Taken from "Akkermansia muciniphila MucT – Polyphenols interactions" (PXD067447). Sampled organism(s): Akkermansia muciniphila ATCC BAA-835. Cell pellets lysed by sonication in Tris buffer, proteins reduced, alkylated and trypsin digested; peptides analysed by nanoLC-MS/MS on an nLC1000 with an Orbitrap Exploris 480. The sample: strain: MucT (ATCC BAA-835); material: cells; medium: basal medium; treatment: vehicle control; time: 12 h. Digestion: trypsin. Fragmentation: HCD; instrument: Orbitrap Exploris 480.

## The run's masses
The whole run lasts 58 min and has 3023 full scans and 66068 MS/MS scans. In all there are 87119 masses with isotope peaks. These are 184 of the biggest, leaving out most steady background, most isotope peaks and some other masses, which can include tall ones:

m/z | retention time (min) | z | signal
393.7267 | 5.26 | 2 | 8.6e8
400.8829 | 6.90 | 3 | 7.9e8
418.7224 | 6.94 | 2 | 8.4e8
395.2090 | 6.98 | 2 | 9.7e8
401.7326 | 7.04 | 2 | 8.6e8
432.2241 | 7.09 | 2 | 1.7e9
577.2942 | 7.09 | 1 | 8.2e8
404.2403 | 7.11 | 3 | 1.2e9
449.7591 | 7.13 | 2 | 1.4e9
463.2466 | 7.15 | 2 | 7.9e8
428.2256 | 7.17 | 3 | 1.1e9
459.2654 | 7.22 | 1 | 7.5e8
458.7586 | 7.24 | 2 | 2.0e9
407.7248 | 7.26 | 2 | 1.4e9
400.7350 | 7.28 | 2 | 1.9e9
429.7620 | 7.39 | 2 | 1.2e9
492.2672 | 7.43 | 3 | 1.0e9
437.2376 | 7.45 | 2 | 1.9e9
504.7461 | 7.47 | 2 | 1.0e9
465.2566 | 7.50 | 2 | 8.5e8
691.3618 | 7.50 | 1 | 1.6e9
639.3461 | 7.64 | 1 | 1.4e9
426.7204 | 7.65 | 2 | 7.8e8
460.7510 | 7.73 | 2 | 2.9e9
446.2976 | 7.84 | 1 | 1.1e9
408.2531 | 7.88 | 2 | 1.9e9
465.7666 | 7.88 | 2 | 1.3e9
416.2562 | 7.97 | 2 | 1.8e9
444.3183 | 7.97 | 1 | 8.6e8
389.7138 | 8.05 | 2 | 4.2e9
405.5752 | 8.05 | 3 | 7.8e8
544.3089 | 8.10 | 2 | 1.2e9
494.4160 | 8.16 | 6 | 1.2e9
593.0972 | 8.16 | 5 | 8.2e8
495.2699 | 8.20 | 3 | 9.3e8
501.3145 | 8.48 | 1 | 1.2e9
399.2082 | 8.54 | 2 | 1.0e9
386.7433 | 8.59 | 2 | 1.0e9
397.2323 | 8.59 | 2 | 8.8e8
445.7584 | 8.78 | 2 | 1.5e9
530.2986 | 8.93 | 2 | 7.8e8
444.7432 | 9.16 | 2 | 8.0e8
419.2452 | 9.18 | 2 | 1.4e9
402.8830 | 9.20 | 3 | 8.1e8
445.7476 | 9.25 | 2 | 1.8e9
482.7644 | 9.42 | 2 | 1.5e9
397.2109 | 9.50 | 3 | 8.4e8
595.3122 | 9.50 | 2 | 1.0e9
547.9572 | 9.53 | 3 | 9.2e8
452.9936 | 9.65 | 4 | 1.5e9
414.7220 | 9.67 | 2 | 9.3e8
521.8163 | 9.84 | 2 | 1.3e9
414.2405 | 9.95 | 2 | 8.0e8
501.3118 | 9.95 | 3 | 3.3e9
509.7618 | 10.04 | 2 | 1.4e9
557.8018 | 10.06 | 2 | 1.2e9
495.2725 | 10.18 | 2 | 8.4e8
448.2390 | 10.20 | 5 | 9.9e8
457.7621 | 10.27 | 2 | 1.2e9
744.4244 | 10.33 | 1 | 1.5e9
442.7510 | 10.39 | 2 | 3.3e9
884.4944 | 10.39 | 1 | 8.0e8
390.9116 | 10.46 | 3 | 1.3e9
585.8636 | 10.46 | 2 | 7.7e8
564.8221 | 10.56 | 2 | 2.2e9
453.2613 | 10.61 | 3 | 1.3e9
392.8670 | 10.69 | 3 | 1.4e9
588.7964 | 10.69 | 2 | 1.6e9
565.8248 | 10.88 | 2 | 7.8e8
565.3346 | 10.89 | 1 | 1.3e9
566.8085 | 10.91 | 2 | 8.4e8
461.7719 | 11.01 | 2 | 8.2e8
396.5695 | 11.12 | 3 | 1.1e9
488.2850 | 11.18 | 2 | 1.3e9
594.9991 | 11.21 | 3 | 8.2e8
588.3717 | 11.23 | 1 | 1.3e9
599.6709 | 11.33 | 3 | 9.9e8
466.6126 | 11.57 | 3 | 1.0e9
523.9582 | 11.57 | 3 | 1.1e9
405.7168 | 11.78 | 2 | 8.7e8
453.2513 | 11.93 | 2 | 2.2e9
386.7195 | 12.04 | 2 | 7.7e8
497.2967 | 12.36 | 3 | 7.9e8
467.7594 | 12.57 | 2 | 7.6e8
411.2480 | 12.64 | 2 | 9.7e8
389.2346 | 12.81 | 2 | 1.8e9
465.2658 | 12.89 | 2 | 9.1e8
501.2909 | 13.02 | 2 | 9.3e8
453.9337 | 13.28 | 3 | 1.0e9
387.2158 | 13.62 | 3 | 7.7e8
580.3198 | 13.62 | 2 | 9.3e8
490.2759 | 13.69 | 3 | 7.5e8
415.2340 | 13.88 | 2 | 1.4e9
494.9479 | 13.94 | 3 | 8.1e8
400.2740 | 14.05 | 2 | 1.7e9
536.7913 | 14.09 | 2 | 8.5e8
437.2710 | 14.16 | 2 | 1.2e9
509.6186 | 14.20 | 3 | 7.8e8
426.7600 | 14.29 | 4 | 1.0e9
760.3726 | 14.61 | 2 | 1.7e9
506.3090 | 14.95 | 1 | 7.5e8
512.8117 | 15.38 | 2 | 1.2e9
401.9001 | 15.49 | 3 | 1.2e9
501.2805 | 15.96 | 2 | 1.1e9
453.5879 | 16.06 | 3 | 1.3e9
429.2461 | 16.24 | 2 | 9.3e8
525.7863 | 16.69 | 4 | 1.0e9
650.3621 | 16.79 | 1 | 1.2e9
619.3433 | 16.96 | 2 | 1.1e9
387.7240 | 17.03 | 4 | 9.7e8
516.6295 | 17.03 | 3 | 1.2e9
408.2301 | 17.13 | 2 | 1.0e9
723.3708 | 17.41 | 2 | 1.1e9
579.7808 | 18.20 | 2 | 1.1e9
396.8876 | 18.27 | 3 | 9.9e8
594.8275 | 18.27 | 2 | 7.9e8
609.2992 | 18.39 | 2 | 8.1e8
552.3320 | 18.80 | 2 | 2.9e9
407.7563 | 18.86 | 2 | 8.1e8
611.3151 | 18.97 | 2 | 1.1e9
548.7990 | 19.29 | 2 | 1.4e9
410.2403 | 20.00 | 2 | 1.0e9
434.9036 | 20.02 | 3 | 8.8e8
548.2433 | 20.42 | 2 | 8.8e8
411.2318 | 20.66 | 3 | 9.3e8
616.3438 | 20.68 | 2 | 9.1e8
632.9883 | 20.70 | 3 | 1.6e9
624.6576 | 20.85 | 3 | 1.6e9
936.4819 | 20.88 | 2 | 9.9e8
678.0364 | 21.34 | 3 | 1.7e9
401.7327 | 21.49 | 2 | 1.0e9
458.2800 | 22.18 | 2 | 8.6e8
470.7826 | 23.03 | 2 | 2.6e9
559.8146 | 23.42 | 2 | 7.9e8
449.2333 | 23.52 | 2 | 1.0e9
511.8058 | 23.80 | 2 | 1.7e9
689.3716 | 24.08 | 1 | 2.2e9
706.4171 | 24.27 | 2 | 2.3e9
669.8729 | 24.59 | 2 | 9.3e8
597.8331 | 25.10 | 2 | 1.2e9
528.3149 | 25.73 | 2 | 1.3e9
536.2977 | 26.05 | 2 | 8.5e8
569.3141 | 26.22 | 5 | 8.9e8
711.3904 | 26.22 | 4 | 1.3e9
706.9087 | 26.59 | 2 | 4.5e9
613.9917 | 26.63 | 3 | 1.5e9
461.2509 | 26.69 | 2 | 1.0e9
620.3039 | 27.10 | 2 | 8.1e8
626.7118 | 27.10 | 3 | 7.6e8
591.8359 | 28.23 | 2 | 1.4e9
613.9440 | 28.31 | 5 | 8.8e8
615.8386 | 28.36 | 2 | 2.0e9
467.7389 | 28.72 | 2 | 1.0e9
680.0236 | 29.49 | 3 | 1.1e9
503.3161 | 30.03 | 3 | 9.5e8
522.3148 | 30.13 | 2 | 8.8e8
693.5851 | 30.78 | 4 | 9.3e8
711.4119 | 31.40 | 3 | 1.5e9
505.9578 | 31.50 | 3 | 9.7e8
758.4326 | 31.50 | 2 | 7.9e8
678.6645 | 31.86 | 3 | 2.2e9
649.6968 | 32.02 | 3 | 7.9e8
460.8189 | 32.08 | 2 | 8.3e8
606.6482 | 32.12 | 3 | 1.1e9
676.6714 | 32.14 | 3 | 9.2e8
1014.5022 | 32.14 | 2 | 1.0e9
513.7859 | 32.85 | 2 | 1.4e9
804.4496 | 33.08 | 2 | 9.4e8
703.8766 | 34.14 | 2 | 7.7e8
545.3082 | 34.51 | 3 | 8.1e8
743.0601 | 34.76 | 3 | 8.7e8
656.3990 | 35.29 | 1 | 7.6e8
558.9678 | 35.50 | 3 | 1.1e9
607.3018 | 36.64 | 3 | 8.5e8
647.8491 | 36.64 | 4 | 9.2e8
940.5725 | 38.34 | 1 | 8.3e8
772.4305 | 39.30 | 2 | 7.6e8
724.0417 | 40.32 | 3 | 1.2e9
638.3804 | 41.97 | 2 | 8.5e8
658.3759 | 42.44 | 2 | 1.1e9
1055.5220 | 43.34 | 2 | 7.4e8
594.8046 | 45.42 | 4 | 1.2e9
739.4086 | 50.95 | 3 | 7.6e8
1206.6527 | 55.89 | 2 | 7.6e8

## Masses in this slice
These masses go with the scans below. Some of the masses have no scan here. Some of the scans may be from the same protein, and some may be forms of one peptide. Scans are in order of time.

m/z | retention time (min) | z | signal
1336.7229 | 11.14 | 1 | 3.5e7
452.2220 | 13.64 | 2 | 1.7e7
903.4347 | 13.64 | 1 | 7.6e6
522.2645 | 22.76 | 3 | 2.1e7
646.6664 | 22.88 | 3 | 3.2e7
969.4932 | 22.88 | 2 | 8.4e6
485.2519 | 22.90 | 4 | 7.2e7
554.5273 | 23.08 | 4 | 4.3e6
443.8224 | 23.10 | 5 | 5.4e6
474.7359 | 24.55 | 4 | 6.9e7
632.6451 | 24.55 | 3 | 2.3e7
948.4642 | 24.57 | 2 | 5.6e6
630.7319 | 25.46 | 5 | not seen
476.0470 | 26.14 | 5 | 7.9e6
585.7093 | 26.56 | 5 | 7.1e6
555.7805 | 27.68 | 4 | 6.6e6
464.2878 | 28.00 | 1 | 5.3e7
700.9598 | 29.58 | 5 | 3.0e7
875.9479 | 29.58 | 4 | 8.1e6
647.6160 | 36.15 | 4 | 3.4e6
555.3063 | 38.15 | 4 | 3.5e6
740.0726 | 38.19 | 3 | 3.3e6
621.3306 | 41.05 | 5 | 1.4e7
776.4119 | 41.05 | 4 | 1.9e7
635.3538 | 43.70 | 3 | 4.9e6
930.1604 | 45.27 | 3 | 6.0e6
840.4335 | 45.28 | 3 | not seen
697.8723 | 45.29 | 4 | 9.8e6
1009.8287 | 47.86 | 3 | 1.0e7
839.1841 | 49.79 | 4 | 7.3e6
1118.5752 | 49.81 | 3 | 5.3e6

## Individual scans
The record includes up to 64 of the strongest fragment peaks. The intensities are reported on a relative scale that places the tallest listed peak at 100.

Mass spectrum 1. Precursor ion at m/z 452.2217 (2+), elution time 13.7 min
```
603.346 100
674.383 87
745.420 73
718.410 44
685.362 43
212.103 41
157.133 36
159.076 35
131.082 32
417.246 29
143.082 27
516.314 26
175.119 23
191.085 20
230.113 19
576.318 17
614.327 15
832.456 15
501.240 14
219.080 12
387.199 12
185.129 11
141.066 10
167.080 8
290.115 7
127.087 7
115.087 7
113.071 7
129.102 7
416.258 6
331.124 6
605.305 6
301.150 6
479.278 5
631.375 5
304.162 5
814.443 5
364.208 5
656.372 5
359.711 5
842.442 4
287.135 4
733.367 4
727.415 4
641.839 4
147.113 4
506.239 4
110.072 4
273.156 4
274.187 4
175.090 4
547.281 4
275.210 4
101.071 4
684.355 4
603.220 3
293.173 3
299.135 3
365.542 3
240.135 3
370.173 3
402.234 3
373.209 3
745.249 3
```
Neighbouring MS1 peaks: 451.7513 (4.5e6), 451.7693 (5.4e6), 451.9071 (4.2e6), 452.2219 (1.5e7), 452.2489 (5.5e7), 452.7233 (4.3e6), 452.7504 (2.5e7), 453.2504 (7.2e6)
Fragment ions:
y1	175.12
y3	387.20
y4	501.24
y5	614.33
y6	685.36
b2	219.08
b3	290.12
y3-NH3	370.17
a2	191.09
Top candidate: SMALNPDR
Conf.: 0.99
Protein: Non-specific serine/threonine protein kinase (Amuc_1769, B2UMN1)
Likely interfering peptide: ASAASVIER/2 at m/z 452.25, with b2 159.08, b3 230.11, b4 301.15, y2 304.16, y3 417.25, y4 516.31, y5 603.35, y6 674.38, y7 745.42, y8 832.46

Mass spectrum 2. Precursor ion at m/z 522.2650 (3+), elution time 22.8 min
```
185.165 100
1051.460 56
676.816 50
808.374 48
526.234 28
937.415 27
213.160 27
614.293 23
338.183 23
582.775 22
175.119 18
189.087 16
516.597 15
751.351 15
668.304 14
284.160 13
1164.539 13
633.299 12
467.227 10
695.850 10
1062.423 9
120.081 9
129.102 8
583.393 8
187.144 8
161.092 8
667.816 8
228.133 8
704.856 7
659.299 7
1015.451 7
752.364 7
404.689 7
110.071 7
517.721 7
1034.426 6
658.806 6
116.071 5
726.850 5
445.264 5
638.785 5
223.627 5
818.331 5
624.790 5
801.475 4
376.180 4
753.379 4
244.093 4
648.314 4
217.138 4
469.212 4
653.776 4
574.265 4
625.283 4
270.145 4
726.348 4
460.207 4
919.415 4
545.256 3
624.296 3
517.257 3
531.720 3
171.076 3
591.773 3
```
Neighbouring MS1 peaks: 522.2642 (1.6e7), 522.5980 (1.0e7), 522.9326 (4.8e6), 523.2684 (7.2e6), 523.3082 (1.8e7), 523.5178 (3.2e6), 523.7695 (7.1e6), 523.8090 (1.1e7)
Fragment ions:
y1	175.12
y2	338.18
y3	467.23
y4	614.29
y5	751.35
y5 2+	376.18
y6	808.37
y6 2+	404.69
y7	937.42
y7 2+	469.21
y8	1051.46
y8 2+	526.23
y9	1164.54
y9 2+	582.78
y10 2+	633.30
y11 2+	676.82
y12 2+	726.35
b2	213.16
y7-H2O 2+	460.21
y8-NH3	1034.43
y8-NH3 2+	517.72
y9-NH3 2+	574.27
y10-H2O 2+	624.30
y10-NH3 2+	624.79
y11-H2O 2+	667.82
y11-NH3 2+	668.30
a2	185.17
internal-ST-CO	161.09
internal-ST-H2O	171.08
internal-ST	189.09
internal-IN	228.13
internal-NE	244.09
imm. H	110.07
imm. F	120.08
y12 2+ 13C	726.85
Top candidate: LVSTINEGHFEYR
Conf.: 0.99
Protein: Non-specific serine/threonine protein kinase (Amuc_1769, B2UMN1)

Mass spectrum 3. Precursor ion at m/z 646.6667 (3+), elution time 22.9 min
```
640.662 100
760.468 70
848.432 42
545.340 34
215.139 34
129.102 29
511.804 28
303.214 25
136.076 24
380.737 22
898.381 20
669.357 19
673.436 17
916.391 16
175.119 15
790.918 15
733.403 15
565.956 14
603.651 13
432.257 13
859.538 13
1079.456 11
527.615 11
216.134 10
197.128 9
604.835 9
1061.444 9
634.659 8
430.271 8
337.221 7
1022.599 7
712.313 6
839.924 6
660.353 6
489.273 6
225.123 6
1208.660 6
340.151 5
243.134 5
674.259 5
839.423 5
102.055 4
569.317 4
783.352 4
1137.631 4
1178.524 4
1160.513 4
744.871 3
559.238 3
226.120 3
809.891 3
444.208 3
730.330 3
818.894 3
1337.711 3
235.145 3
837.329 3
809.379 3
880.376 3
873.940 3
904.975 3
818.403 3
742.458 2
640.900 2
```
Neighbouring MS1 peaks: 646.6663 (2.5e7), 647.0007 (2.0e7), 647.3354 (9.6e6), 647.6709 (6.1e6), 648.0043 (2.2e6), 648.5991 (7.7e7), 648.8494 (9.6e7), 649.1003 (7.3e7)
Fragment ions:
y1	175.12
y2	303.21
y3	432.26
y4	545.34
y5	673.44
y5 2+	337.22
y6	760.47
y6 2+	380.74
y7	859.54
y7 2+	430.27
y8	1022.60
y8 2+	511.80
y9	1137.63
y9 2+	569.32
y10	1208.66
y10 2+	604.84
y11	1337.71
y11 2+	669.36
y12 2+	733.40
y13 2+	790.92
y13 3+	527.62
y14 2+	848.43
y14 3+	565.96
y15 2+	904.98
y15 3+	603.65
b2	243.13
b6	730.33
b8	916.39
b9	1079.46
b10	1178.52
y6-H2O	742.46
y11-H2O 2+	660.35
y14-H2O 2+	839.42
y14-NH3 2+	839.92
b2-H2O	225.12
b3-H2O	340.15
b6-H2O	712.31
b7-H2O	783.35
b8-H2O	898.38
b9-H2O	1061.44
b10-H2O	1160.51
b13-H2O 2+	744.87
b14-H2O 2+	809.38
a1	102.06
a2	215.14
prec-H2O 3+	640.66
internal-SK	216.13
internal-DKEA	444.21
imm. Y	136.08
Top candidate: ELDDKEADYVSKLEKR
Conf.: 0.99
Protein: Non-specific serine/threonine protein kinase (Amuc_1769, B2UMN1)

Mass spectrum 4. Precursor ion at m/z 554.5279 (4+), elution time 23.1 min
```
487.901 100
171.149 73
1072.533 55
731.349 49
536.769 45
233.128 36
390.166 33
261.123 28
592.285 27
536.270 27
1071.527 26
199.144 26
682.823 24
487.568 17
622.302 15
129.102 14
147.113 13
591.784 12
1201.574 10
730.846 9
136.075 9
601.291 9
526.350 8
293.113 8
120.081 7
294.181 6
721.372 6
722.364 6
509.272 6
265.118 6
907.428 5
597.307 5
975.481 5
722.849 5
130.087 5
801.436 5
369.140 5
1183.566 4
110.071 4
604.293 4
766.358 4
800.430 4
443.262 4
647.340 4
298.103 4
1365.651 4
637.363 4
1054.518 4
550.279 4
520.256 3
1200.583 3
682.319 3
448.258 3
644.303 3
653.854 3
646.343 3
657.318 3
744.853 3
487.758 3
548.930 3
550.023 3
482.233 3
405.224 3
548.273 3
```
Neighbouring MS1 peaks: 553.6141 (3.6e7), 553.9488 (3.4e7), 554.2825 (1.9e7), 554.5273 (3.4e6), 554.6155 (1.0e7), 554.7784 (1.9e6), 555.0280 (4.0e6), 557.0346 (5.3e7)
Fragment ions:
y3	405.22
y4	520.26
y5	657.32
b9 2+	597.31
b10 2+	653.85
b11 2+	722.36
b14 3+	604.29
prec-H2O 4+	550.02
prec-NH3 4+	550.28
imm. H	110.07
imm. F	120.08
imm. Y	136.08
Top candidate: YRRFAIEQEIHDHDMVR
Conf.: 0.90
Protein: Non-specific serine/threonine protein kinase (Amuc_1769, B2UMN1)

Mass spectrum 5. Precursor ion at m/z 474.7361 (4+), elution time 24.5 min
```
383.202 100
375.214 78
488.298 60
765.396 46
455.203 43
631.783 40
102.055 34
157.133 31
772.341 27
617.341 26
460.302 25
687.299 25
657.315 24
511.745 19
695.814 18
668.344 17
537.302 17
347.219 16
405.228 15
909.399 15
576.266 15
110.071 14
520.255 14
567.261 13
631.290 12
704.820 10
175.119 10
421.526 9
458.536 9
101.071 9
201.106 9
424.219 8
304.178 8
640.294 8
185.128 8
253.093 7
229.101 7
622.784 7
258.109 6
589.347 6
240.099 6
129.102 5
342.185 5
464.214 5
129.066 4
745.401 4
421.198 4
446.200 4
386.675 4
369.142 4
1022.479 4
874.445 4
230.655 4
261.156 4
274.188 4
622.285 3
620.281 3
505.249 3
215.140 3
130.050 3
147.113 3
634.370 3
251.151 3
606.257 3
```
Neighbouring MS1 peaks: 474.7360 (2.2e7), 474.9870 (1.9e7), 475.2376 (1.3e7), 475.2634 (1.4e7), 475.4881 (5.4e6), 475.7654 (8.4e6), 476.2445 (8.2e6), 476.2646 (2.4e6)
Compared with scan 4, the neutral mass is about 319.17 Da lighter. The peaks in common include scan 4's y3, y4 and y5.
Fragment ions:
y1	175.12
y2	274.19
y3	405.23
y4	520.26
y5	657.32
y6	772.34
y6 2+	386.68
y7	909.40
y7 2+	455.20
y8	1022.48
y8 2+	511.75
y9 2+	576.27
y10 2+	640.29
y11 2+	704.82
b2	304.18
b3	375.21
b4	488.30
b5	617.34
b6	745.40
b7	874.45
y7-H2O 2+	446.20
y9-H2O 2+	567.26
y10-H2O 2+	631.29
y10-NH3 2+	631.78
y11-H2O 2+	695.81
a3	347.22
a4	460.30
a5	589.35
internal-EQ-H2O	240.10
internal-IH	251.15
internal-HD	253.09
internal-EQ	258.11
imm. Q	101.07
imm. E	102.06
imm. H	110.07
Top candidate: RFAIEQEIHDHDMVR
Conf.: 0.99
Protein: Non-specific serine/threonine protein kinase (Amuc_1769, B2UMN1)
Likely interfering peptide: AIPMIYNK/2 at m/z 475.26, with y1 147.11, b2 185.13, y2 261.16, y3 424.22, y4 537.30, y5 668.34, y6 765.40

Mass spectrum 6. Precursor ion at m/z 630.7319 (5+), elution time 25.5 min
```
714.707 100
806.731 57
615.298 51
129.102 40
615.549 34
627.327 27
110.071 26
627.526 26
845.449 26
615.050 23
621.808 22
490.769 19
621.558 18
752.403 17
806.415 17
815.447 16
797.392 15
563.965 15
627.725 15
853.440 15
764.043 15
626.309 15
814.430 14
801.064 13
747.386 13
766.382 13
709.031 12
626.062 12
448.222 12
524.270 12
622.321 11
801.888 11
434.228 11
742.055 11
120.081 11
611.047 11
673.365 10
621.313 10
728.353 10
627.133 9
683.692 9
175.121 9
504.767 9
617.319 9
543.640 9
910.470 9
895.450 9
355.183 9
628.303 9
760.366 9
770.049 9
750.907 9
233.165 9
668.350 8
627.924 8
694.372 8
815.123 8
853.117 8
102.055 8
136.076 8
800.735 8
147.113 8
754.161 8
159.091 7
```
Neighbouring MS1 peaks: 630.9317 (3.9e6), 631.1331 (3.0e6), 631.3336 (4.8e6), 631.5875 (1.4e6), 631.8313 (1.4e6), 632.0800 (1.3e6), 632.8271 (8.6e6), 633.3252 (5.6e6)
Fragment ions:
y1	175.12
y5	668.35
y6	797.39
y7	910.47
y8 2+	524.27
y17 3+	714.71
y18 3+	752.40
y19 3+	814.43
b6 2+	355.18
b7	895.45
b7 2+	448.22
b8 2+	504.77
b18 3+	747.39
prec-H2O 5+	627.13
prec-NH3 5+	627.33
imm. E	102.06
imm. H	110.07
imm. W	159.09
prec-NH3 5+ 13C	627.53
prec-NH3 5+ 13C2	627.73
prec-NH3 5+ 13C3	627.92
Top candidate: HSLKQDWIPVREKQDLEHLENLHER
Conf.: 0.90
Protein: Non-specific serine/threonine protein kinase (Amuc_1769, B2UMN1)

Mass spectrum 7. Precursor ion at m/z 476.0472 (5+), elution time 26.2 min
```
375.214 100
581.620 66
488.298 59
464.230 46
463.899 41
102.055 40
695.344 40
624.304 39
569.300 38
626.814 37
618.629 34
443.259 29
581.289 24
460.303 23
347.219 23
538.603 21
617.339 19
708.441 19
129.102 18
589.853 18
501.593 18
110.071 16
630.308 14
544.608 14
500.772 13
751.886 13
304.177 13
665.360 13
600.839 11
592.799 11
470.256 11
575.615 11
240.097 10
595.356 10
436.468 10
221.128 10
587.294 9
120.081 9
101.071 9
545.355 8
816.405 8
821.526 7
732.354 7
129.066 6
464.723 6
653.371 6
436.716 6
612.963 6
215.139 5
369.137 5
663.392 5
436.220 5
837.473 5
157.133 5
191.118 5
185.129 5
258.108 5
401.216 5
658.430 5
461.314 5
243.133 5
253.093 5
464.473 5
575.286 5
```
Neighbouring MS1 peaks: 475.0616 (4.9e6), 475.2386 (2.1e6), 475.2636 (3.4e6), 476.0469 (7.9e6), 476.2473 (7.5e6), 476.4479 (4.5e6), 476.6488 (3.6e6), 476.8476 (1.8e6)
Against scan 5, the neutral mass is about 480.28 Da heavier. The peaks in common include scan 5's b2, b3, b4 and b5. Moved by the same mass, divided by the ion's charge: scan 5's y6 2+ to 626.81 (y10 2+ here), y7 2+ to 695.34 (y11 2+ here), y8 2+ to 751.89 (y12 2+ here), y9 2+ to 816.41 (y13 2+ here).
Fragment ions:
y7 2+	443.26
y8 2+	500.77
y9 2+	569.30
y10 2+	626.81
y11 2+	695.34
y11 3+	463.90
y12 2+	751.89
y12 3+	501.59
y13 2+	816.41
y13 3+	544.61
y14 3+	587.29
y15 3+	630.31
b2	304.18
b3	375.21
b4	488.30
b5	617.34
a3	347.22
a4	460.30
internal-AI-CO	157.13
internal-AI	185.13
internal-IE-CO	215.14
internal-EQ-H2O	240.10
internal-IE	243.13
internal-HD	253.09
internal-EQ	258.11
imm. Q	101.07
imm. E	102.06
imm. H	110.07
imm. F	120.08
y11 3+ 13C	464.23
Top candidate: RFAIEQEIHDHDMVRLNPR
Conf.: 0.99
Protein: Non-specific serine/threonine protein kinase (Amuc_1769, B2UMN1)

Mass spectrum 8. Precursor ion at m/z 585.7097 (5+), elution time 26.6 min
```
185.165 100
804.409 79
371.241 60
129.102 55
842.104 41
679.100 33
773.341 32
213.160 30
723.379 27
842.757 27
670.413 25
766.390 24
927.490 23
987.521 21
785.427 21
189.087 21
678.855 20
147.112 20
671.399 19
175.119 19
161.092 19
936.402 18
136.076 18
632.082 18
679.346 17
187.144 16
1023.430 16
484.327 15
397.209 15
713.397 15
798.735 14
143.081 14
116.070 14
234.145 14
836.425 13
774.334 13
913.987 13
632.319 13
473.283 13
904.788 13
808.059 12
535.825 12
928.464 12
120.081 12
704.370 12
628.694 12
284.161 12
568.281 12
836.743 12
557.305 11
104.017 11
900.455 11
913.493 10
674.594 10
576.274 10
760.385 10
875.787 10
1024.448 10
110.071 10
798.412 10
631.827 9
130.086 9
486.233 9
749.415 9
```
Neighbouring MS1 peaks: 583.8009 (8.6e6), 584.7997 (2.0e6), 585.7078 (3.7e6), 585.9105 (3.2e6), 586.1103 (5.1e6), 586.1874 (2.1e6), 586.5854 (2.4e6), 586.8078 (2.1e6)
Fragment ions:
y1	175.12
y3	371.24
y4	484.33
y5	670.41
y6	785.43
y7	913.49
y14 2+	913.99
y15 2+	987.52
y16 3+	704.37
y17 3+	723.38
y18 3+	766.39
y19 3+	804.41
y20 3+	842.10
y21 3+	875.79
y22 3+	904.79
b2	213.16
a2	185.17
internal-ST-CO	161.09
internal-ST	189.09
imm. H	110.07
imm. F	120.08
imm. Y	136.08
Top candidate: LVSTINEGHFEYRHSLKQDWIPVR
Conf.: 0.99
Protein: Non-specific serine/threonine protein kinase (Amuc_1769, B2UMN1)

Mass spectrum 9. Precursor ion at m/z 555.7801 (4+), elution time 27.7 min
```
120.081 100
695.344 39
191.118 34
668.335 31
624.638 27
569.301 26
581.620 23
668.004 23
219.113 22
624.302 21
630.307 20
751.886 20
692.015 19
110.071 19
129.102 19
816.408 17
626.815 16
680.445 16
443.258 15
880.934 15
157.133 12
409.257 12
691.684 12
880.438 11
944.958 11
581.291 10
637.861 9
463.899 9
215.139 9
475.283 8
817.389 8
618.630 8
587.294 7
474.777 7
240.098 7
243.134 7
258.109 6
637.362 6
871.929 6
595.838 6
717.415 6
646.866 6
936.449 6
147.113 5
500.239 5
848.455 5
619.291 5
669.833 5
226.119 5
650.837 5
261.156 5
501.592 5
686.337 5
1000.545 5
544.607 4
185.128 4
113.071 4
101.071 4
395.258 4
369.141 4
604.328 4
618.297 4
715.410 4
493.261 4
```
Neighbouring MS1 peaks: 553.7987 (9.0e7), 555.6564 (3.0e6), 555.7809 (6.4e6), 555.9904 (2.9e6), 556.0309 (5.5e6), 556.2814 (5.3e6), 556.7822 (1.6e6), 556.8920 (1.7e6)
Relative to scan 7, this peptide measures about 156.11 Da lighter. The peaks in common include that scan's y11 2+, y11 3+, y12 2+, y12 3+, y13 2+, y13 3+, y14 3+ and y15 3+. Shifted by that mass: that scan's b3 to 219.11 (b2 here).
Fragment ions:
y7 2+	443.26
y8	1000.55
y9 2+	569.30
y10 2+	626.82
y11 2+	695.34
y11 3+	463.90
y12 2+	751.89
y12 3+	501.59
y13 2+	816.41
y13 3+	544.61
y14 2+	880.44
y14 3+	587.29
y15 2+	944.96
y15 3+	630.31
y16 3+	668.00
y17 3+	691.68
b2	219.11
y10-NH3 2+	618.30
y11-H2O 2+	686.34
y14-NH3 2+	871.93
y15-NH3 2+	936.45
a2	191.12
internal-AI-CO	157.13
internal-AI	185.13
internal-IE-CO	215.14
internal-EQ-H2O	240.10
internal-IE	243.13
internal-EQ	258.11
internal-IEQE	500.24
imm. Q	101.07
imm. H	110.07
imm. F	120.08
y16 3+ 13C	668.34
y17 3+ 13C	692.02
y14 2+ 13C	880.93
Top candidate: FAIEQEIHDHDMVRLNPR
Conf.: 0.99
Protein: Non-specific serine/threonine protein kinase (Amuc_1769, B2UMN1)

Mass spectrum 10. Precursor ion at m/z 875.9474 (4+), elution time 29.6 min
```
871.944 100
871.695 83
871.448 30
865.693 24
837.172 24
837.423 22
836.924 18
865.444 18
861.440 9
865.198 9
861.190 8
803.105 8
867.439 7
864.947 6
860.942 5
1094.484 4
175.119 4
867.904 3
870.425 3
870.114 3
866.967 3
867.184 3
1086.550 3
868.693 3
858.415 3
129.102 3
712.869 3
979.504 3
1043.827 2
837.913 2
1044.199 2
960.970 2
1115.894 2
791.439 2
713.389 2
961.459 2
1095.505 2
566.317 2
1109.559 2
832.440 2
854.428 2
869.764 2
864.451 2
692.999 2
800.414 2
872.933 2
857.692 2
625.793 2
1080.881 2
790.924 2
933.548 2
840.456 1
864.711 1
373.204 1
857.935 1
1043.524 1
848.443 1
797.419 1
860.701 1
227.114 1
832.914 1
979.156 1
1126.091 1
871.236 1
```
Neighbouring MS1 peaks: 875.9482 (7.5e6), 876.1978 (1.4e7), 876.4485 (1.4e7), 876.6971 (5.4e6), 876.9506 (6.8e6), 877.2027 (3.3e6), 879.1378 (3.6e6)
Fragment ions:
y1	175.12
y3 2+	227.11
y4	566.32
y12 2+	712.87
y13 2+	790.92
y19 2+	1126.09
y20 3+	803.11
y26 3+	1043.52
y27 3+	1086.55
b9	1094.48
b10 2+	625.79
b16 2+	960.97
b17 3+	693.00
b20 3+	800.41
b25 3+	979.16
b28 3+	1109.56
b8-H2O	961.46
prec-H2O 4+	871.45
prec-NH3 4+	871.70
prec-NH3 4+ 13C	871.94
Top candidate: SREVGTWYDRIQSVNERPPQPPRGELFMR
Conf.: 0.90
Protein: Non-specific serine/threonine protein kinase (Amuc_1769, B2UMN1)

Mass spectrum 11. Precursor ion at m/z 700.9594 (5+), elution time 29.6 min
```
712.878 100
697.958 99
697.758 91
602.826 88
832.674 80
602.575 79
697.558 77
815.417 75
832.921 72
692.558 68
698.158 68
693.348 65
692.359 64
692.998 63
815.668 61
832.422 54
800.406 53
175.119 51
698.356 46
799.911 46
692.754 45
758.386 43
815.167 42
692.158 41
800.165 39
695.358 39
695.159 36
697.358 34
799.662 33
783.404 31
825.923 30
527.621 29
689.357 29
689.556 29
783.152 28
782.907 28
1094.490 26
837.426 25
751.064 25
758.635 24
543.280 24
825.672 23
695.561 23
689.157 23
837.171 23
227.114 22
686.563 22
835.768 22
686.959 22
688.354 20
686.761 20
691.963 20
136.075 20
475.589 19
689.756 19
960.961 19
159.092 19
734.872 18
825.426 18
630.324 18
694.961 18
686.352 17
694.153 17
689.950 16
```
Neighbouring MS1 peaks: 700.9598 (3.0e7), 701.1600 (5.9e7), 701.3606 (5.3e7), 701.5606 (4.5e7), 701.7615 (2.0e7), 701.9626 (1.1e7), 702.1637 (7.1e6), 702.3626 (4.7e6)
The same neutral mass as scan 10, in a different charge state and at about the same time. The peaks in common include scan 10's b9, b16 2+, b20 3+, y1, y3 2+ and y12 2+.
Fragment ions:
y1	175.12
y3 2+	227.11
y5	695.36
y12 2+	712.88
y12 3+	475.59
y13 3+	527.62
y19 3+	751.06
b6	630.32
b9	1094.49
b16 2+	960.96
b20 3+	800.41
y9-NH3 2+	543.28
prec-H2O 5+	697.36
prec-NH3 5+	697.56
imm. Y	136.08
imm. W	159.09
prec-NH3 5+ 13C	697.76
prec-NH3 5+ 13C2	697.96
prec-NH3 5+ 13C3	698.16
Top candidate: SREVGTWYDRIQSVNERPPQPPRGELFMR
Conf.: 0.90
Protein: Non-specific serine/threonine protein kinase (Amuc_1769, B2UMN1)

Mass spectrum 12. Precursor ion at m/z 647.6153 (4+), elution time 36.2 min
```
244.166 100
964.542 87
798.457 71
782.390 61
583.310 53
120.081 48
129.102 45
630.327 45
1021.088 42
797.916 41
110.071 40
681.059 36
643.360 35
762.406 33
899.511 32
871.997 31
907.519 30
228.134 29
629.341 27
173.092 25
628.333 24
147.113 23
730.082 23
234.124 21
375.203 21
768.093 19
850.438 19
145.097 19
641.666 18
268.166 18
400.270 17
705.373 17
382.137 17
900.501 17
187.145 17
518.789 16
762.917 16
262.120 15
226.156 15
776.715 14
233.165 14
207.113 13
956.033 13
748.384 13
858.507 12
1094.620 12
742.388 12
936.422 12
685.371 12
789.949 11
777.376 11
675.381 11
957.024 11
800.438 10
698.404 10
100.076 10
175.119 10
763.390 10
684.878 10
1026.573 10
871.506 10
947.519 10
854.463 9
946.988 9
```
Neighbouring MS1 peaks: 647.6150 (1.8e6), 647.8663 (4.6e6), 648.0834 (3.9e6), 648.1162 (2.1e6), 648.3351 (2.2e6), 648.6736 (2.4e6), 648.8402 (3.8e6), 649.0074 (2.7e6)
Fragment ions:
y1	147.11
y7	858.51
y13 2+	798.46
y14 2+	872.00
y15 2+	907.52
y16 2+	964.54
y16 3+	643.36
y17 2+	1021.09
y17 3+	681.06
y18 2+	1094.62
y18 3+	730.08
y19 3+	768.09
b2	173.09
b16 3+	629.34
y1-H2O	129.10
y13-NH3 2+	789.95
y16-NH3 2+	956.03
b3-H2O	268.17
a2	145.10
internal-LNF	375.20
imm. F	120.08
Top candidate: ATLNFLNAFPEEIRLRGEKLQK
Conf.: 0.99
Protein: Non-specific serine/threonine protein kinase (Amuc_1769, B2UMN1)

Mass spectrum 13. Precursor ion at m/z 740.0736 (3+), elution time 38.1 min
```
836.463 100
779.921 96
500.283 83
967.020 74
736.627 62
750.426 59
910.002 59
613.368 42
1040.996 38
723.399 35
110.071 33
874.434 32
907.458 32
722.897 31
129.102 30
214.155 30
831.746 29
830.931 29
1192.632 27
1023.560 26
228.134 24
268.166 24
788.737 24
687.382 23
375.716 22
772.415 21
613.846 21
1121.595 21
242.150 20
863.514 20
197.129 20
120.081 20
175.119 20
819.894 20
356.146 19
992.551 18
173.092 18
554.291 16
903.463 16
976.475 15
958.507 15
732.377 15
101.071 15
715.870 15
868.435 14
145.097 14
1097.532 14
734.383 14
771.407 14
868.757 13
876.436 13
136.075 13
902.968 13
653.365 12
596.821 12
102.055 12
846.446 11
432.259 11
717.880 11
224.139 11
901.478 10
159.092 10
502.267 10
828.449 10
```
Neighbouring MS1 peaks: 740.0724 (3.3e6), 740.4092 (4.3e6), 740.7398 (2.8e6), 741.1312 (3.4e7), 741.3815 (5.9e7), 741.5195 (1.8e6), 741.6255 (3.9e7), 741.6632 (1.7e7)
Relative to scan 12, this peptide measures about 369.23 Da lighter. Recurring here: scan 12's b2. Shifted by that mass, divided by the ion's charge: that scan's y13 2+ to 613.85 (y10 2+ here), y14 2+ to 687.38 (y11 2+ here), y15 2+ to 722.90 (y12 2+ here), y16 2+ to 779.92 (y13 2+ here), y17 2+ to 836.46 (y14 2+ here).
Fragment ions:
y10 2+	613.85
y11 2+	687.38
y12 2+	722.90
y13 2+	779.92
y14 2+	836.46
y15 2+	910.00
y16 2+	967.02
y17 2+	1023.56
b2	173.09
y1-H2O	129.10
y13-NH3 2+	771.41
y15-NH3 2+	901.48
y16-NH3 2+	958.51
b3-H2O	268.17
a2	145.10
internal-PEE	356.15
imm. E	102.06
imm. F	120.08
y12 2+ 13C	723.40
Top candidate: ATLNFLNAFPEEIRLRGEK
Conf.: 0.90
Protein: Non-specific serine/threonine protein kinase (Amuc_1769, B2UMN1)

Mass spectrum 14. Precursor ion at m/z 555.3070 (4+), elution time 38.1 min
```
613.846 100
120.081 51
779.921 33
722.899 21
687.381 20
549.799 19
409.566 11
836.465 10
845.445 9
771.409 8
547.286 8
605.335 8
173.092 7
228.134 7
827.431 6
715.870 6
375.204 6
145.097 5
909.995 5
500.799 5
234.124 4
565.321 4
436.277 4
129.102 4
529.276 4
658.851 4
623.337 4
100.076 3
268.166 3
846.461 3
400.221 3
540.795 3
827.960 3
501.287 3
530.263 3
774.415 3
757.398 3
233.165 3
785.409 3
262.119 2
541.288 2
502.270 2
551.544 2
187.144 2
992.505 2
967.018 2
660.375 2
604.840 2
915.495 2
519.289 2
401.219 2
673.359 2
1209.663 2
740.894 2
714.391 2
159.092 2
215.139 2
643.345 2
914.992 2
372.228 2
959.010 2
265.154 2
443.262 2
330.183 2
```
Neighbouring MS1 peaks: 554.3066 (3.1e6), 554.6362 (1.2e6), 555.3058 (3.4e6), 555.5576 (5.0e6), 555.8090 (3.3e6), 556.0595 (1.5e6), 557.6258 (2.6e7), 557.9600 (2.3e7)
Same neutral mass as scan 13, in a different charge state and at about the same time. Recurring here: that scan's b2, y10 2+, y11 2+, y12 2+, y13 2+, y14 2+, y15 2+ and y16 2+.
Fragment ions:
y7 2+	436.28
y8 2+	500.80
y9 2+	565.32
y10 2+	613.85
y10 3+	409.57
y11 2+	687.38
y12 2+	722.90
y13 2+	779.92
y14 2+	836.47
y15 2+	910.00
y16 2+	967.02
b2	173.09
b4	400.22
b5	547.29
b6	660.38
b7	774.42
b8	845.45
y1-H2O	129.10
y10-NH3	1209.66
y10-H2O 2+	604.84
y10-NH3 2+	605.34
y12-NH3 2+	714.39
y13-NH3 2+	771.41
b3-H2O	268.17
b5-H2O	529.28
b5-NH3	530.26
b6-NH3	643.35
a2	145.10
a5	519.29
internal-TL-CO	187.14
internal-TL	215.14
internal-LN	228.13
internal-NF-CO	234.12
internal-NF	262.12
internal-LNF	375.20
imm. F	120.08
Top candidate: ATLNFLNAFPEEIRLRGEK
Conf.: 0.99
Protein: Non-specific serine/threonine protein kinase (Amuc_1769, B2UMN1)

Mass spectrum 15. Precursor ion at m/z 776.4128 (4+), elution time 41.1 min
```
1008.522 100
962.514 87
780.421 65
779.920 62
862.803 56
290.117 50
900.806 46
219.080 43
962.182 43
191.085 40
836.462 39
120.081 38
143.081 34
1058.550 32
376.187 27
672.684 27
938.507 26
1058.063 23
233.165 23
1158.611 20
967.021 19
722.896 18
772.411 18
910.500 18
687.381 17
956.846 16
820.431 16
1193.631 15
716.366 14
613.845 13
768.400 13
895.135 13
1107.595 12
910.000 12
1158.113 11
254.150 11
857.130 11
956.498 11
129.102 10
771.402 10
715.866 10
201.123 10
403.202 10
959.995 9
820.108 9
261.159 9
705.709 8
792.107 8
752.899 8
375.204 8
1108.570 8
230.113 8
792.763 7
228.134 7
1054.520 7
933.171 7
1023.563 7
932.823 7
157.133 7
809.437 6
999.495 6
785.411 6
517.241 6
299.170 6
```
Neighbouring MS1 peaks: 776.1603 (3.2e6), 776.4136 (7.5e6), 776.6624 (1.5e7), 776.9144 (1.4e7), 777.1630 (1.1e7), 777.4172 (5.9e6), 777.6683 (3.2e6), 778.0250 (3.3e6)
Relative to scan 13, this peptide measures about 884.42 Da heavier. Recurring here: scan 13's y10 2+, y11 2+, y12 2+, y13 2+, y14 2+, y15 2+, y16 2+ and y17 2+.
Fragment ions:
y10 2+	613.85
y11 2+	687.38
y12 2+	722.90
y13 2+	779.92
y14 2+	836.46
y15 2+	910.00
y16 2+	967.02
y17 2+	1023.56
y20 3+	792.11
y22 3+	862.80
y23 3+	900.81
y24 3+	938.51
y25 3+	962.18
b2	219.08
b3	290.12
b4	403.20
b5	517.24
b13 2+	716.37
y1-H2O	129.10
y13-NH3 2+	771.40
a2	191.09
a4	375.20
internal-LN	228.13
internal-FL-CO	233.17
internal-FL	261.16
internal-ALN	299.17
imm. F	120.08
y13 2+ 13C	780.42
y15 2+ 13C	910.50
y25 3+ 13C	962.51
Top candidate: SMALNPDRATLNFLNAFPEEIRLRGEK
Conf.: 0.99
Protein: Non-specific serine/threonine protein kinase (Amuc_1769, B2UMN1)

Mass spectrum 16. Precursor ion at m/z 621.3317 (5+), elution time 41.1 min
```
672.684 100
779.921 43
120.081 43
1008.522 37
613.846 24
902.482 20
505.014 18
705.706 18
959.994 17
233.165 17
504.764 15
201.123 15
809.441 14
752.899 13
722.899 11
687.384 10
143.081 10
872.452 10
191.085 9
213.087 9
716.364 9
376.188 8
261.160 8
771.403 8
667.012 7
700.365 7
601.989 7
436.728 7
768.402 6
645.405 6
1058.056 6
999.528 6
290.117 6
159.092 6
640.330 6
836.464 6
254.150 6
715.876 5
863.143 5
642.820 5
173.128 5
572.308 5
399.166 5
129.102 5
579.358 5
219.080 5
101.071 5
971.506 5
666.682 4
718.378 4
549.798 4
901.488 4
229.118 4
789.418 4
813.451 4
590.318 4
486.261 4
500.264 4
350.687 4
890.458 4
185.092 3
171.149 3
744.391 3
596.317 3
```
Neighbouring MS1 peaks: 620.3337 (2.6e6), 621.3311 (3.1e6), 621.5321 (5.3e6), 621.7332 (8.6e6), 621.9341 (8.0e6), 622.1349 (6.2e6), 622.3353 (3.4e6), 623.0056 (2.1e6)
The same neutral mass as scan 15, at another charge and at about the same time. The peaks in common include that scan's b2, b3, b13 2+, y10 2+, y11 2+, y12 2+, y13 2+ and y14 2+.
Fragment ions:
y10 2+	613.85
y11 2+	687.38
y12 2+	722.90
y13 2+	779.92
y14 2+	836.46
b2	219.08
b3	290.12
b12 2+	642.82
b13 2+	716.36
y1-H2O	129.10
y13-NH3 2+	771.40
y15-NH3 2+	901.49
a2	191.09
imm. F	120.08
Top candidate: SMALNPDRATLNFLNAFPEEIRLRGEK
Conf.: 0.90
Protein: Non-specific serine/threonine protein kinase (Amuc_1769, B2UMN1)

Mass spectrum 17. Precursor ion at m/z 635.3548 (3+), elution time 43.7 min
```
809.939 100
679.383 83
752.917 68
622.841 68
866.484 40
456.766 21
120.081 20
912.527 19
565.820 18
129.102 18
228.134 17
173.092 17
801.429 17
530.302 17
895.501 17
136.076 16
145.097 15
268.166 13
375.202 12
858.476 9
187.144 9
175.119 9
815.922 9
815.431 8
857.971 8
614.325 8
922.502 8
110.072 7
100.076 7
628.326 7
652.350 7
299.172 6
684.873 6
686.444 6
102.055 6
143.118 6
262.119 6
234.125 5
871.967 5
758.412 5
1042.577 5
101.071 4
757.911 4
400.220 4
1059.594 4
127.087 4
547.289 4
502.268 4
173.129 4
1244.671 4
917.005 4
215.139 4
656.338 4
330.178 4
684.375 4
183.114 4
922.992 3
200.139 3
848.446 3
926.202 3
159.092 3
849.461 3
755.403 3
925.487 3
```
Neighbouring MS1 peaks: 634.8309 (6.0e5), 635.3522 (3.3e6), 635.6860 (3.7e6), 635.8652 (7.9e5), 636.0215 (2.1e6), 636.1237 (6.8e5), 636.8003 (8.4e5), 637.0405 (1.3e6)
Compared with scan 14, the neutral mass is about 314.16 Da lighter. Recurring here: that scan's b2, b4 and b5. Moved by the same mass, divided by the ion's charge: that scan's y10 2+ to 456.77 (y7 2+ here), y11 2+ to 530.30 (y8 2+ here), y12 2+ to 565.82 (y9 2+ here), y13 2+ to 622.84 (y10 2+ here), y14 2+ to 679.38 (y11 2+ here).
Fragment ions:
y1	175.12
y7	912.53
y7 2+	456.77
y8	1059.59
y8 2+	530.30
y9 2+	565.82
y10	1244.67
y10 2+	622.84
y11 2+	679.38
y12 2+	752.92
y13 2+	809.94
y14 2+	866.48
y15 2+	917.01
b2	173.09
b4	400.22
b5	547.29
y7-NH3	895.50
y8-NH3	1042.58
y10-NH3 2+	614.33
y13-NH3 2+	801.43
y14-NH3 2+	857.97
b3-H2O	268.17
a2	145.10
internal-TL-CO	187.14
internal-LN-CO	200.14
internal-TL	215.14
internal-LN	228.13
internal-NF-CO	234.13
internal-NF	262.12
internal-LNA	299.17
internal-LNF	375.20
imm. E	102.06
imm. F	120.08
y14-NH3 2+ 13C	858.48
Top candidate: ATLNFLNAFPEEIRLR
Conf.: 0.99
Protein: Non-specific serine/threonine protein kinase (Amuc_1769, B2UMN1)

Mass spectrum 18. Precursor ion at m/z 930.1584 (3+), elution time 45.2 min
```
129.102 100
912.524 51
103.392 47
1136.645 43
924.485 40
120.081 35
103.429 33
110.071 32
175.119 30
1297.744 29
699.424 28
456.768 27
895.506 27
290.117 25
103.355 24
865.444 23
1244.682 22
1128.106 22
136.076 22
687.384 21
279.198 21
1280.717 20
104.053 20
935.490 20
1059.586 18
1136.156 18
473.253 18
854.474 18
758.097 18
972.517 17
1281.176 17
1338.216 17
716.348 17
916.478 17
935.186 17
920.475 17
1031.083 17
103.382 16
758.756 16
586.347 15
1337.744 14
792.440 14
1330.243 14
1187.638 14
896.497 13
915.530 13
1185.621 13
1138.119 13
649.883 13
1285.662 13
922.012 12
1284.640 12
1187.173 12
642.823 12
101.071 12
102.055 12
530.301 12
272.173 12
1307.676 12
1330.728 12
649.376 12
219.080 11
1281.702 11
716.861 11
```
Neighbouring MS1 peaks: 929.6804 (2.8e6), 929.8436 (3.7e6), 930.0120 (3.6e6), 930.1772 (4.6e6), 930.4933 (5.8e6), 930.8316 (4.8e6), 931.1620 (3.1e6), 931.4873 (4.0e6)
Against scan 15, the neutral mass is about 314.17 Da lighter. The peaks in common include scan 15's b2 and b3. Moved by the same mass, divided by the ion's charge: scan 15's y10 2+ to 456.77 (y7 2+ here), y11 2+ to 530.30 (y8 2+ here).
Fragment ions:
y1	175.12
y4 2+	279.20
y7	912.52
y7 2+	456.77
y8	1059.59
y8 2+	530.30
y10	1244.68
b2	219.08
b3	290.12
b12	1284.64
b12 2+	642.82
b13 2+	716.35
b16 2+	865.44
b23 2+	1307.68
y7-NH3	895.51
y19-NH3 2+	1128.11
prec-NH3 3+	924.49
imm. E	102.06
imm. M	104.05
imm. F	120.08
Top candidate: SMALNPDRATLNFLNAFPEEIRLR
Conf.: 0.90
Protein: Non-specific serine/threonine protein kinase (Amuc_1769, B2UMN1)

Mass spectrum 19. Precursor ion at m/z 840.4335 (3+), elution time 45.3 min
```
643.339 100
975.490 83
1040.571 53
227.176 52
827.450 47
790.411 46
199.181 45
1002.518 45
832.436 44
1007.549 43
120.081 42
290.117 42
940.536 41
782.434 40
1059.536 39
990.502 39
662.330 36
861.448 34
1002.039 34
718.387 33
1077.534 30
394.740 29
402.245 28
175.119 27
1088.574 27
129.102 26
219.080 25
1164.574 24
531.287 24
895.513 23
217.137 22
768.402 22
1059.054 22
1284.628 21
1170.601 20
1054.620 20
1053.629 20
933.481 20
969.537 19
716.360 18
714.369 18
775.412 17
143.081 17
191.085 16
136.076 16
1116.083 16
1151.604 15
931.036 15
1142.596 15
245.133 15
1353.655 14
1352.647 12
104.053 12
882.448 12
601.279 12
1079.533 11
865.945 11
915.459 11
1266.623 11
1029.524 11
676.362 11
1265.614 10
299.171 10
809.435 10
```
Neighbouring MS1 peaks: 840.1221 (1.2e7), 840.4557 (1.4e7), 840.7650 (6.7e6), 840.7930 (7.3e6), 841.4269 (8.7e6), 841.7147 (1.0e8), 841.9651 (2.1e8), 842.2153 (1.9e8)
Relative to scan 18, this peptide measures about 269.17 Da lighter. Recurring here: scan 18's b2, b3, b12, b13 2+ and y1. Shifted by that mass: that scan's y7 to 643.34 (y5 here), y8 to 790.41 (y6 here), y10 to 975.49 (y8 here).
Fragment ions:
y1	175.12
y5	643.34
y6	790.41
y7	861.45
y8	975.49
y9	1088.57
y18 2+	1059.05
b2	219.08
b3	290.12
b11	1170.60
b12	1284.63
b13 2+	716.36
y20-NH3 2+	1142.60
b12-H2O	1266.62
b21-NH3 2+	1164.57
a2	191.09
internal-ALN	299.17
imm. M	104.05
imm. F	120.08
Top candidate: SMALNPDRATLNFLNAFPEEIR
Conf.: 0.99
Protein: Non-specific serine/threonine protein kinase (Amuc_1769, B2UMN1)
Likely interfering peptide: ILLTEQEILLSTSSGTGLMEGAVR/3 at m/z 840.12, with b2 227.18, y4 402.25, y5 531.29, y6 662.33, y7 775.41, b7 827.45, y8 832.44, y9 933.48, b8 940.54, y10 990.50, y11 1077.53, y13 1265.61, y14 1352.65

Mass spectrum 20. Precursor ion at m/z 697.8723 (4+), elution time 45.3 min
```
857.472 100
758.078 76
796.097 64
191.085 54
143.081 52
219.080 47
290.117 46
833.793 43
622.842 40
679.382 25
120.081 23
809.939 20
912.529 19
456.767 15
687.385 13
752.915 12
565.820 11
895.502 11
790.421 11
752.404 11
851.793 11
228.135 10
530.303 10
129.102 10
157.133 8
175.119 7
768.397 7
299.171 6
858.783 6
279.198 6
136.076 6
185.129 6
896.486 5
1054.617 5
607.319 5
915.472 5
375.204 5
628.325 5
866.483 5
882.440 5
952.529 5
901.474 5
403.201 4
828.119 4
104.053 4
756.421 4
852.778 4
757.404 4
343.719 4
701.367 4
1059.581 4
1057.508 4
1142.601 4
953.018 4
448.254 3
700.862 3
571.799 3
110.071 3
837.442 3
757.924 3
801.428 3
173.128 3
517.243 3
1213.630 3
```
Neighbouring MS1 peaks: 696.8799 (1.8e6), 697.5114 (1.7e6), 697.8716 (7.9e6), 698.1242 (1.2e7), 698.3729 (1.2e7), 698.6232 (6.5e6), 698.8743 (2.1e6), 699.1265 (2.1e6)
The same neutral mass as scan 18, in a different charge state and at about the same time. The peaks in common include that scan's b2, b3, y1, y4 2+, y7, y7 2+ and y8 2+.
Fragment ions:
y1	175.12
y4 2+	279.20
y5 2+	343.72
y7	912.53
y7 2+	456.77
y8 2+	530.30
y9 2+	565.82
y10 2+	622.84
y11 2+	679.38
y12 2+	752.92
y13 2+	809.94
y14 2+	866.48
y16 2+	952.53
y17 3+	687.39
y19 3+	758.08
y20 3+	796.10
y21 3+	833.79
y22 3+	857.47
b2	219.08
b3	290.12
b4	403.20
b5	517.24
b10	1057.51
y7-NH3	895.50
y7-NH3 2+	448.25
y13-NH3 2+	801.43
a2	191.09
a4	375.20
internal-AL-CO	157.13
internal-AL	185.13
internal-LN	228.14
internal-ALN	299.17
imm. M	104.05
imm. F	120.08
Top candidate: SMALNPDRATLNFLNAFPEEIRLR
Conf.: 0.99
Protein: Non-specific serine/threonine protein kinase (Amuc_1769, B2UMN1)

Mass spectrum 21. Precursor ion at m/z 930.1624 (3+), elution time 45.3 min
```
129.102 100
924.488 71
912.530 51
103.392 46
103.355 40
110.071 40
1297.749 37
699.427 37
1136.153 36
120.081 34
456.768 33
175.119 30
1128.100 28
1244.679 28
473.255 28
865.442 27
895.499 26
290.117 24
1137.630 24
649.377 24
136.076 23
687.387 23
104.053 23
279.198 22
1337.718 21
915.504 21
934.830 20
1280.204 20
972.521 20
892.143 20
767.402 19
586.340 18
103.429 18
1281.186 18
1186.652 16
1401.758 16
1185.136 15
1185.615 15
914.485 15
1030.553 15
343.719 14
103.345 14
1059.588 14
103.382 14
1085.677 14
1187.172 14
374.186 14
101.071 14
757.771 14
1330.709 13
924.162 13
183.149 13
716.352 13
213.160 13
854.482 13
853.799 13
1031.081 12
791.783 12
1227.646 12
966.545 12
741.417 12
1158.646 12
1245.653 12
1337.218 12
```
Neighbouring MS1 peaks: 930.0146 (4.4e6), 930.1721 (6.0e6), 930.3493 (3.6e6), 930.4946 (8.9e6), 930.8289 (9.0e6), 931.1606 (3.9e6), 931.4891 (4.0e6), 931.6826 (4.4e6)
The same neutral mass as scan 20, at another charge and at about the same time. Recurring here: that scan's b3, y1, y4 2+, y5 2+, y7 and y7 2+.
Fragment ions:
y1	175.12
y4 2+	279.20
y5 2+	343.72
y7	912.53
y7 2+	456.77
y8	1059.59
y10	1244.68
b3	290.12
b13 2+	716.35
b16 2+	865.44
y7-NH3	895.50
y10-NH3	1227.65
y19-NH3 2+	1128.10
y20-NH3 2+	1185.14
prec-H2O 3+	924.16
prec-NH3 3+	924.49
imm. M	104.05
imm. F	120.08
Top candidate: SMALNPDRATLNFLNAFPEEIRLR
Conf.: 0.90
Protein: Non-specific serine/threonine protein kinase (Amuc_1769, B2UMN1)

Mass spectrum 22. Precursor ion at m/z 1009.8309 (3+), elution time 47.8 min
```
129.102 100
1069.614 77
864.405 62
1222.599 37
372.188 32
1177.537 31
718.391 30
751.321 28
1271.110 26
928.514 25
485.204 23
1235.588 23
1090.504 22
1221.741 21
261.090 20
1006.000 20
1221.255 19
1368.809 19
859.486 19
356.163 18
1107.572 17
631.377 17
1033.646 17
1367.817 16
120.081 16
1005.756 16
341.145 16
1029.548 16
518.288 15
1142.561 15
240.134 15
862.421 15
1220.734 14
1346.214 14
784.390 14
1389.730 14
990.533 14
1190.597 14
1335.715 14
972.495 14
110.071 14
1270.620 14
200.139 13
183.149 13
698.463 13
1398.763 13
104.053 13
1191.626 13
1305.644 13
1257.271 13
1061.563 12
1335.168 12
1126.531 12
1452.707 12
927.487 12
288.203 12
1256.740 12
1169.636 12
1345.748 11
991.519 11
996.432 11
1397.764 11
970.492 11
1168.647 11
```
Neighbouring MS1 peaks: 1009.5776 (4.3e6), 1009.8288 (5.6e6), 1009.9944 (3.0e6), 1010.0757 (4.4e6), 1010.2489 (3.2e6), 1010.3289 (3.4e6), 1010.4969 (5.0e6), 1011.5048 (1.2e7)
Fragment ions:
y4	518.29
y5	631.38
y7	859.49
y9	1069.61
y12	1397.76
b6	751.32
b7	864.41
b9	1090.50
b10	1177.54
y1-H2O	129.10
internal-PNE	341.15
imm. M	104.05
y12 13C	1398.76
Top candidate: MYRGQDLPESPNELNDVPLLDILEEK
Conf.: 0.90
Protein: Non-specific serine/threonine protein kinase (Amuc_1769, B2UMN1)

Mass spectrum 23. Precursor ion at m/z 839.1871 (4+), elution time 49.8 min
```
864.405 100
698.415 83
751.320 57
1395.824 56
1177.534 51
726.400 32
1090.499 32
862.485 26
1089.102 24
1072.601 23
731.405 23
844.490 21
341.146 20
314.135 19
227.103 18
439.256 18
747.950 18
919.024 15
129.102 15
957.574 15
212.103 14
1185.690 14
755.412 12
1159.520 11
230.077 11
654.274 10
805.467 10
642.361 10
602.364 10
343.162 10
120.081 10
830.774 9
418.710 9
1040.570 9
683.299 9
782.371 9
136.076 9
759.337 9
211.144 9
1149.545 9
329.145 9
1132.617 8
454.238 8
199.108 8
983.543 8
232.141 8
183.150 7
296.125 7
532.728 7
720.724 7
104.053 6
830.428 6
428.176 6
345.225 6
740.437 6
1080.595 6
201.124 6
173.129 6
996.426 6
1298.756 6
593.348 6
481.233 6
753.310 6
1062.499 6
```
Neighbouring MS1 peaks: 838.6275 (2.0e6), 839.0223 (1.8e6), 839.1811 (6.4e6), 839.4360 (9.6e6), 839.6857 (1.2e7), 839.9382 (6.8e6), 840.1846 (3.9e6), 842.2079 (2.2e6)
Against scan 22, the neutral mass is about 326.25 Da heavier. Recurring here: scan 22's b6, b7, b9 and b10.
Fragment ions:
y2	232.14
y3	345.23
y5	602.36
y6	731.41
y7	844.49
y8	957.57
y9	1072.60
y10	1185.69
y10 2+	593.35
y12	1395.82
y12 2+	698.42
y13 2+	747.95
y14 2+	805.47
y15 2+	862.49
y16 2+	919.02
y17 2+	983.54
y18 2+	1040.57
y19 2+	1089.10
y19 3+	726.40
y20 2+	1132.62
y20 3+	755.41
y22 3+	830.77
b6	751.32
b7	864.41
b8 2+	481.23
b9	1090.50
b10	1177.53
b13 2+	759.34
b10-H2O	1159.52
a9	1062.50
a10	1149.55
internal-LP-CO	183.15
internal-PE-CO	199.11
internal-LP	211.14
internal-PN	212.10
internal-PE	227.10
internal-ND	230.08
internal-PES-H2O	296.13
internal-PES	314.14
internal-NDV	329.15
internal-PNE	341.15
internal-LND	343.16
internal-ESPN	428.18
internal-PLLD	439.26
internal-PESPNE	654.27
internal-PNELND	683.30
imm. M	104.05
imm. Y	136.08
Top candidate: MYRGQDLPESPNELNDVPLLDILEEKLGR
Conf.: 0.99
Protein: Non-specific serine/threonine protein kinase (Amuc_1769, B2UMN1)

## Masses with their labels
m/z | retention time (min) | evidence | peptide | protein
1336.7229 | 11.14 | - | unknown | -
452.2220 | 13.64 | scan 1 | SMALNPDR | Non-specific serine/threonine protein kinase (B2UMN1)
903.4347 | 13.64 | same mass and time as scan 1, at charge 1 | SMALNPDR | Non-specific serine/threonine protein kinase (B2UMN1)
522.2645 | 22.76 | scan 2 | LVSTINEGHFEYR | Non-specific serine/threonine protein kinase (B2UMN1)
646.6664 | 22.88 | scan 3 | ELDDKEADYVSKLEKR | Non-specific serine/threonine protein kinase (B2UMN1)
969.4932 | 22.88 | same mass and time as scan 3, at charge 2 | ELDDKEADYVSKLEKR | Non-specific serine/threonine protein kinase (B2UMN1)
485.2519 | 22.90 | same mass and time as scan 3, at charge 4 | ELDDKEADYVSKLEKR | Non-specific serine/threonine protein kinase (B2UMN1)
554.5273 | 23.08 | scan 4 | YRRFAIEQEIHDHDMVR | Non-specific serine/threonine protein kinase (B2UMN1)
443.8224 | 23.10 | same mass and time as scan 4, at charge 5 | YRRFAIEQEIHDHDMVR | Non-specific serine/threonine protein kinase (B2UMN1)
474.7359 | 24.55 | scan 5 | RFAIEQEIHDHDMVR | Non-specific serine/threonine protein kinase (B2UMN1)
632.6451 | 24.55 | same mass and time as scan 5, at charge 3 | RFAIEQEIHDHDMVR | Non-specific serine/threonine protein kinase (B2UMN1)
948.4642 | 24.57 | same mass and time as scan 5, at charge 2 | RFAIEQEIHDHDMVR | Non-specific serine/threonine protein kinase (B2UMN1)
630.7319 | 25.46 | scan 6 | HSLKQDWIPVREKQDLEHLENLHER | Non-specific serine/threonine protein kinase (B2UMN1)
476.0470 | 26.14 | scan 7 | RFAIEQEIHDHDMVRLNPR | Non-specific serine/threonine protein kinase (B2UMN1)
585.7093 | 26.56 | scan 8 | LVSTINEGHFEYRHSLKQDWIPVR | Non-specific serine/threonine protein kinase (B2UMN1)
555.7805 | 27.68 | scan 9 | FAIEQEIHDHDMVRLNPR | Non-specific serine/threonine protein kinase (B2UMN1)
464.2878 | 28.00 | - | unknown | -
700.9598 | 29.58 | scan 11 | SREVGTWYDRIQSVNERPPQPPRGELFMR | Non-specific serine/threonine protein kinase (B2UMN1)
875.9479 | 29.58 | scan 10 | SREVGTWYDRIQSVNERPPQPPRGELFMR | Non-specific serine/threonine protein kinase (B2UMN1)
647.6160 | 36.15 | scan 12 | ATLNFLNAFPEEIRLRGEKLQK | Non-specific serine/threonine protein kinase (B2UMN1)
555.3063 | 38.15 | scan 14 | ATLNFLNAFPEEIRLRGEK | Non-specific serine/threonine protein kinase (B2UMN1)
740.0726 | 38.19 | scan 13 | ATLNFLNAFPEEIRLRGEK | Non-specific serine/threonine protein kinase (B2UMN1)
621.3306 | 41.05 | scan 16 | SMALNPDRATLNFLNAFPEEIRLRGEK | Non-specific serine/threonine protein kinase (B2UMN1)
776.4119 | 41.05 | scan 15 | SMALNPDRATLNFLNAFPEEIRLRGEK | Non-specific serine/threonine protein kinase (B2UMN1)
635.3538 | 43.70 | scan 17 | ATLNFLNAFPEEIRLR | Non-specific serine/threonine protein kinase (B2UMN1)
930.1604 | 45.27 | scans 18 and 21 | SMALNPDRATLNFLNAFPEEIRLR | Non-specific serine/threonine protein kinase (B2UMN1)
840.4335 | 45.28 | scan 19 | SMALNPDRATLNFLNAFPEEIR | Non-specific serine/threonine protein kinase (B2UMN1)
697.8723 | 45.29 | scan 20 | SMALNPDRATLNFLNAFPEEIRLR | Non-specific serine/threonine protein kinase (B2UMN1)
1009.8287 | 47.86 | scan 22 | MYRGQDLPESPNELNDVPLLDILEEK | Non-specific serine/threonine protein kinase (B2UMN1)
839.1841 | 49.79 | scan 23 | MYRGQDLPESPNELNDVPLLDILEEKLGR | Non-specific serine/threonine protein kinase (B2UMN1)
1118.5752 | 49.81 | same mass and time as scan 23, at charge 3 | MYRGQDLPESPNELNDVPLLDILEEKLGR | Non-specific serine/threonine protein kinase (B2UMN1)

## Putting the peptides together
- Scans 1, 2, 3, 4, 5, 6, 7, 8, 9, 10, 11, 12, 13, 14, 15, 16, 17, 18, 19, 20, 21, 22 and 23: 18 peptides of Non-specific serine/threonine protein kinase (Amuc_1769, B2UMN1). These scans cover residues 2-31, 91-156 and 216-282 of its 1171 residues.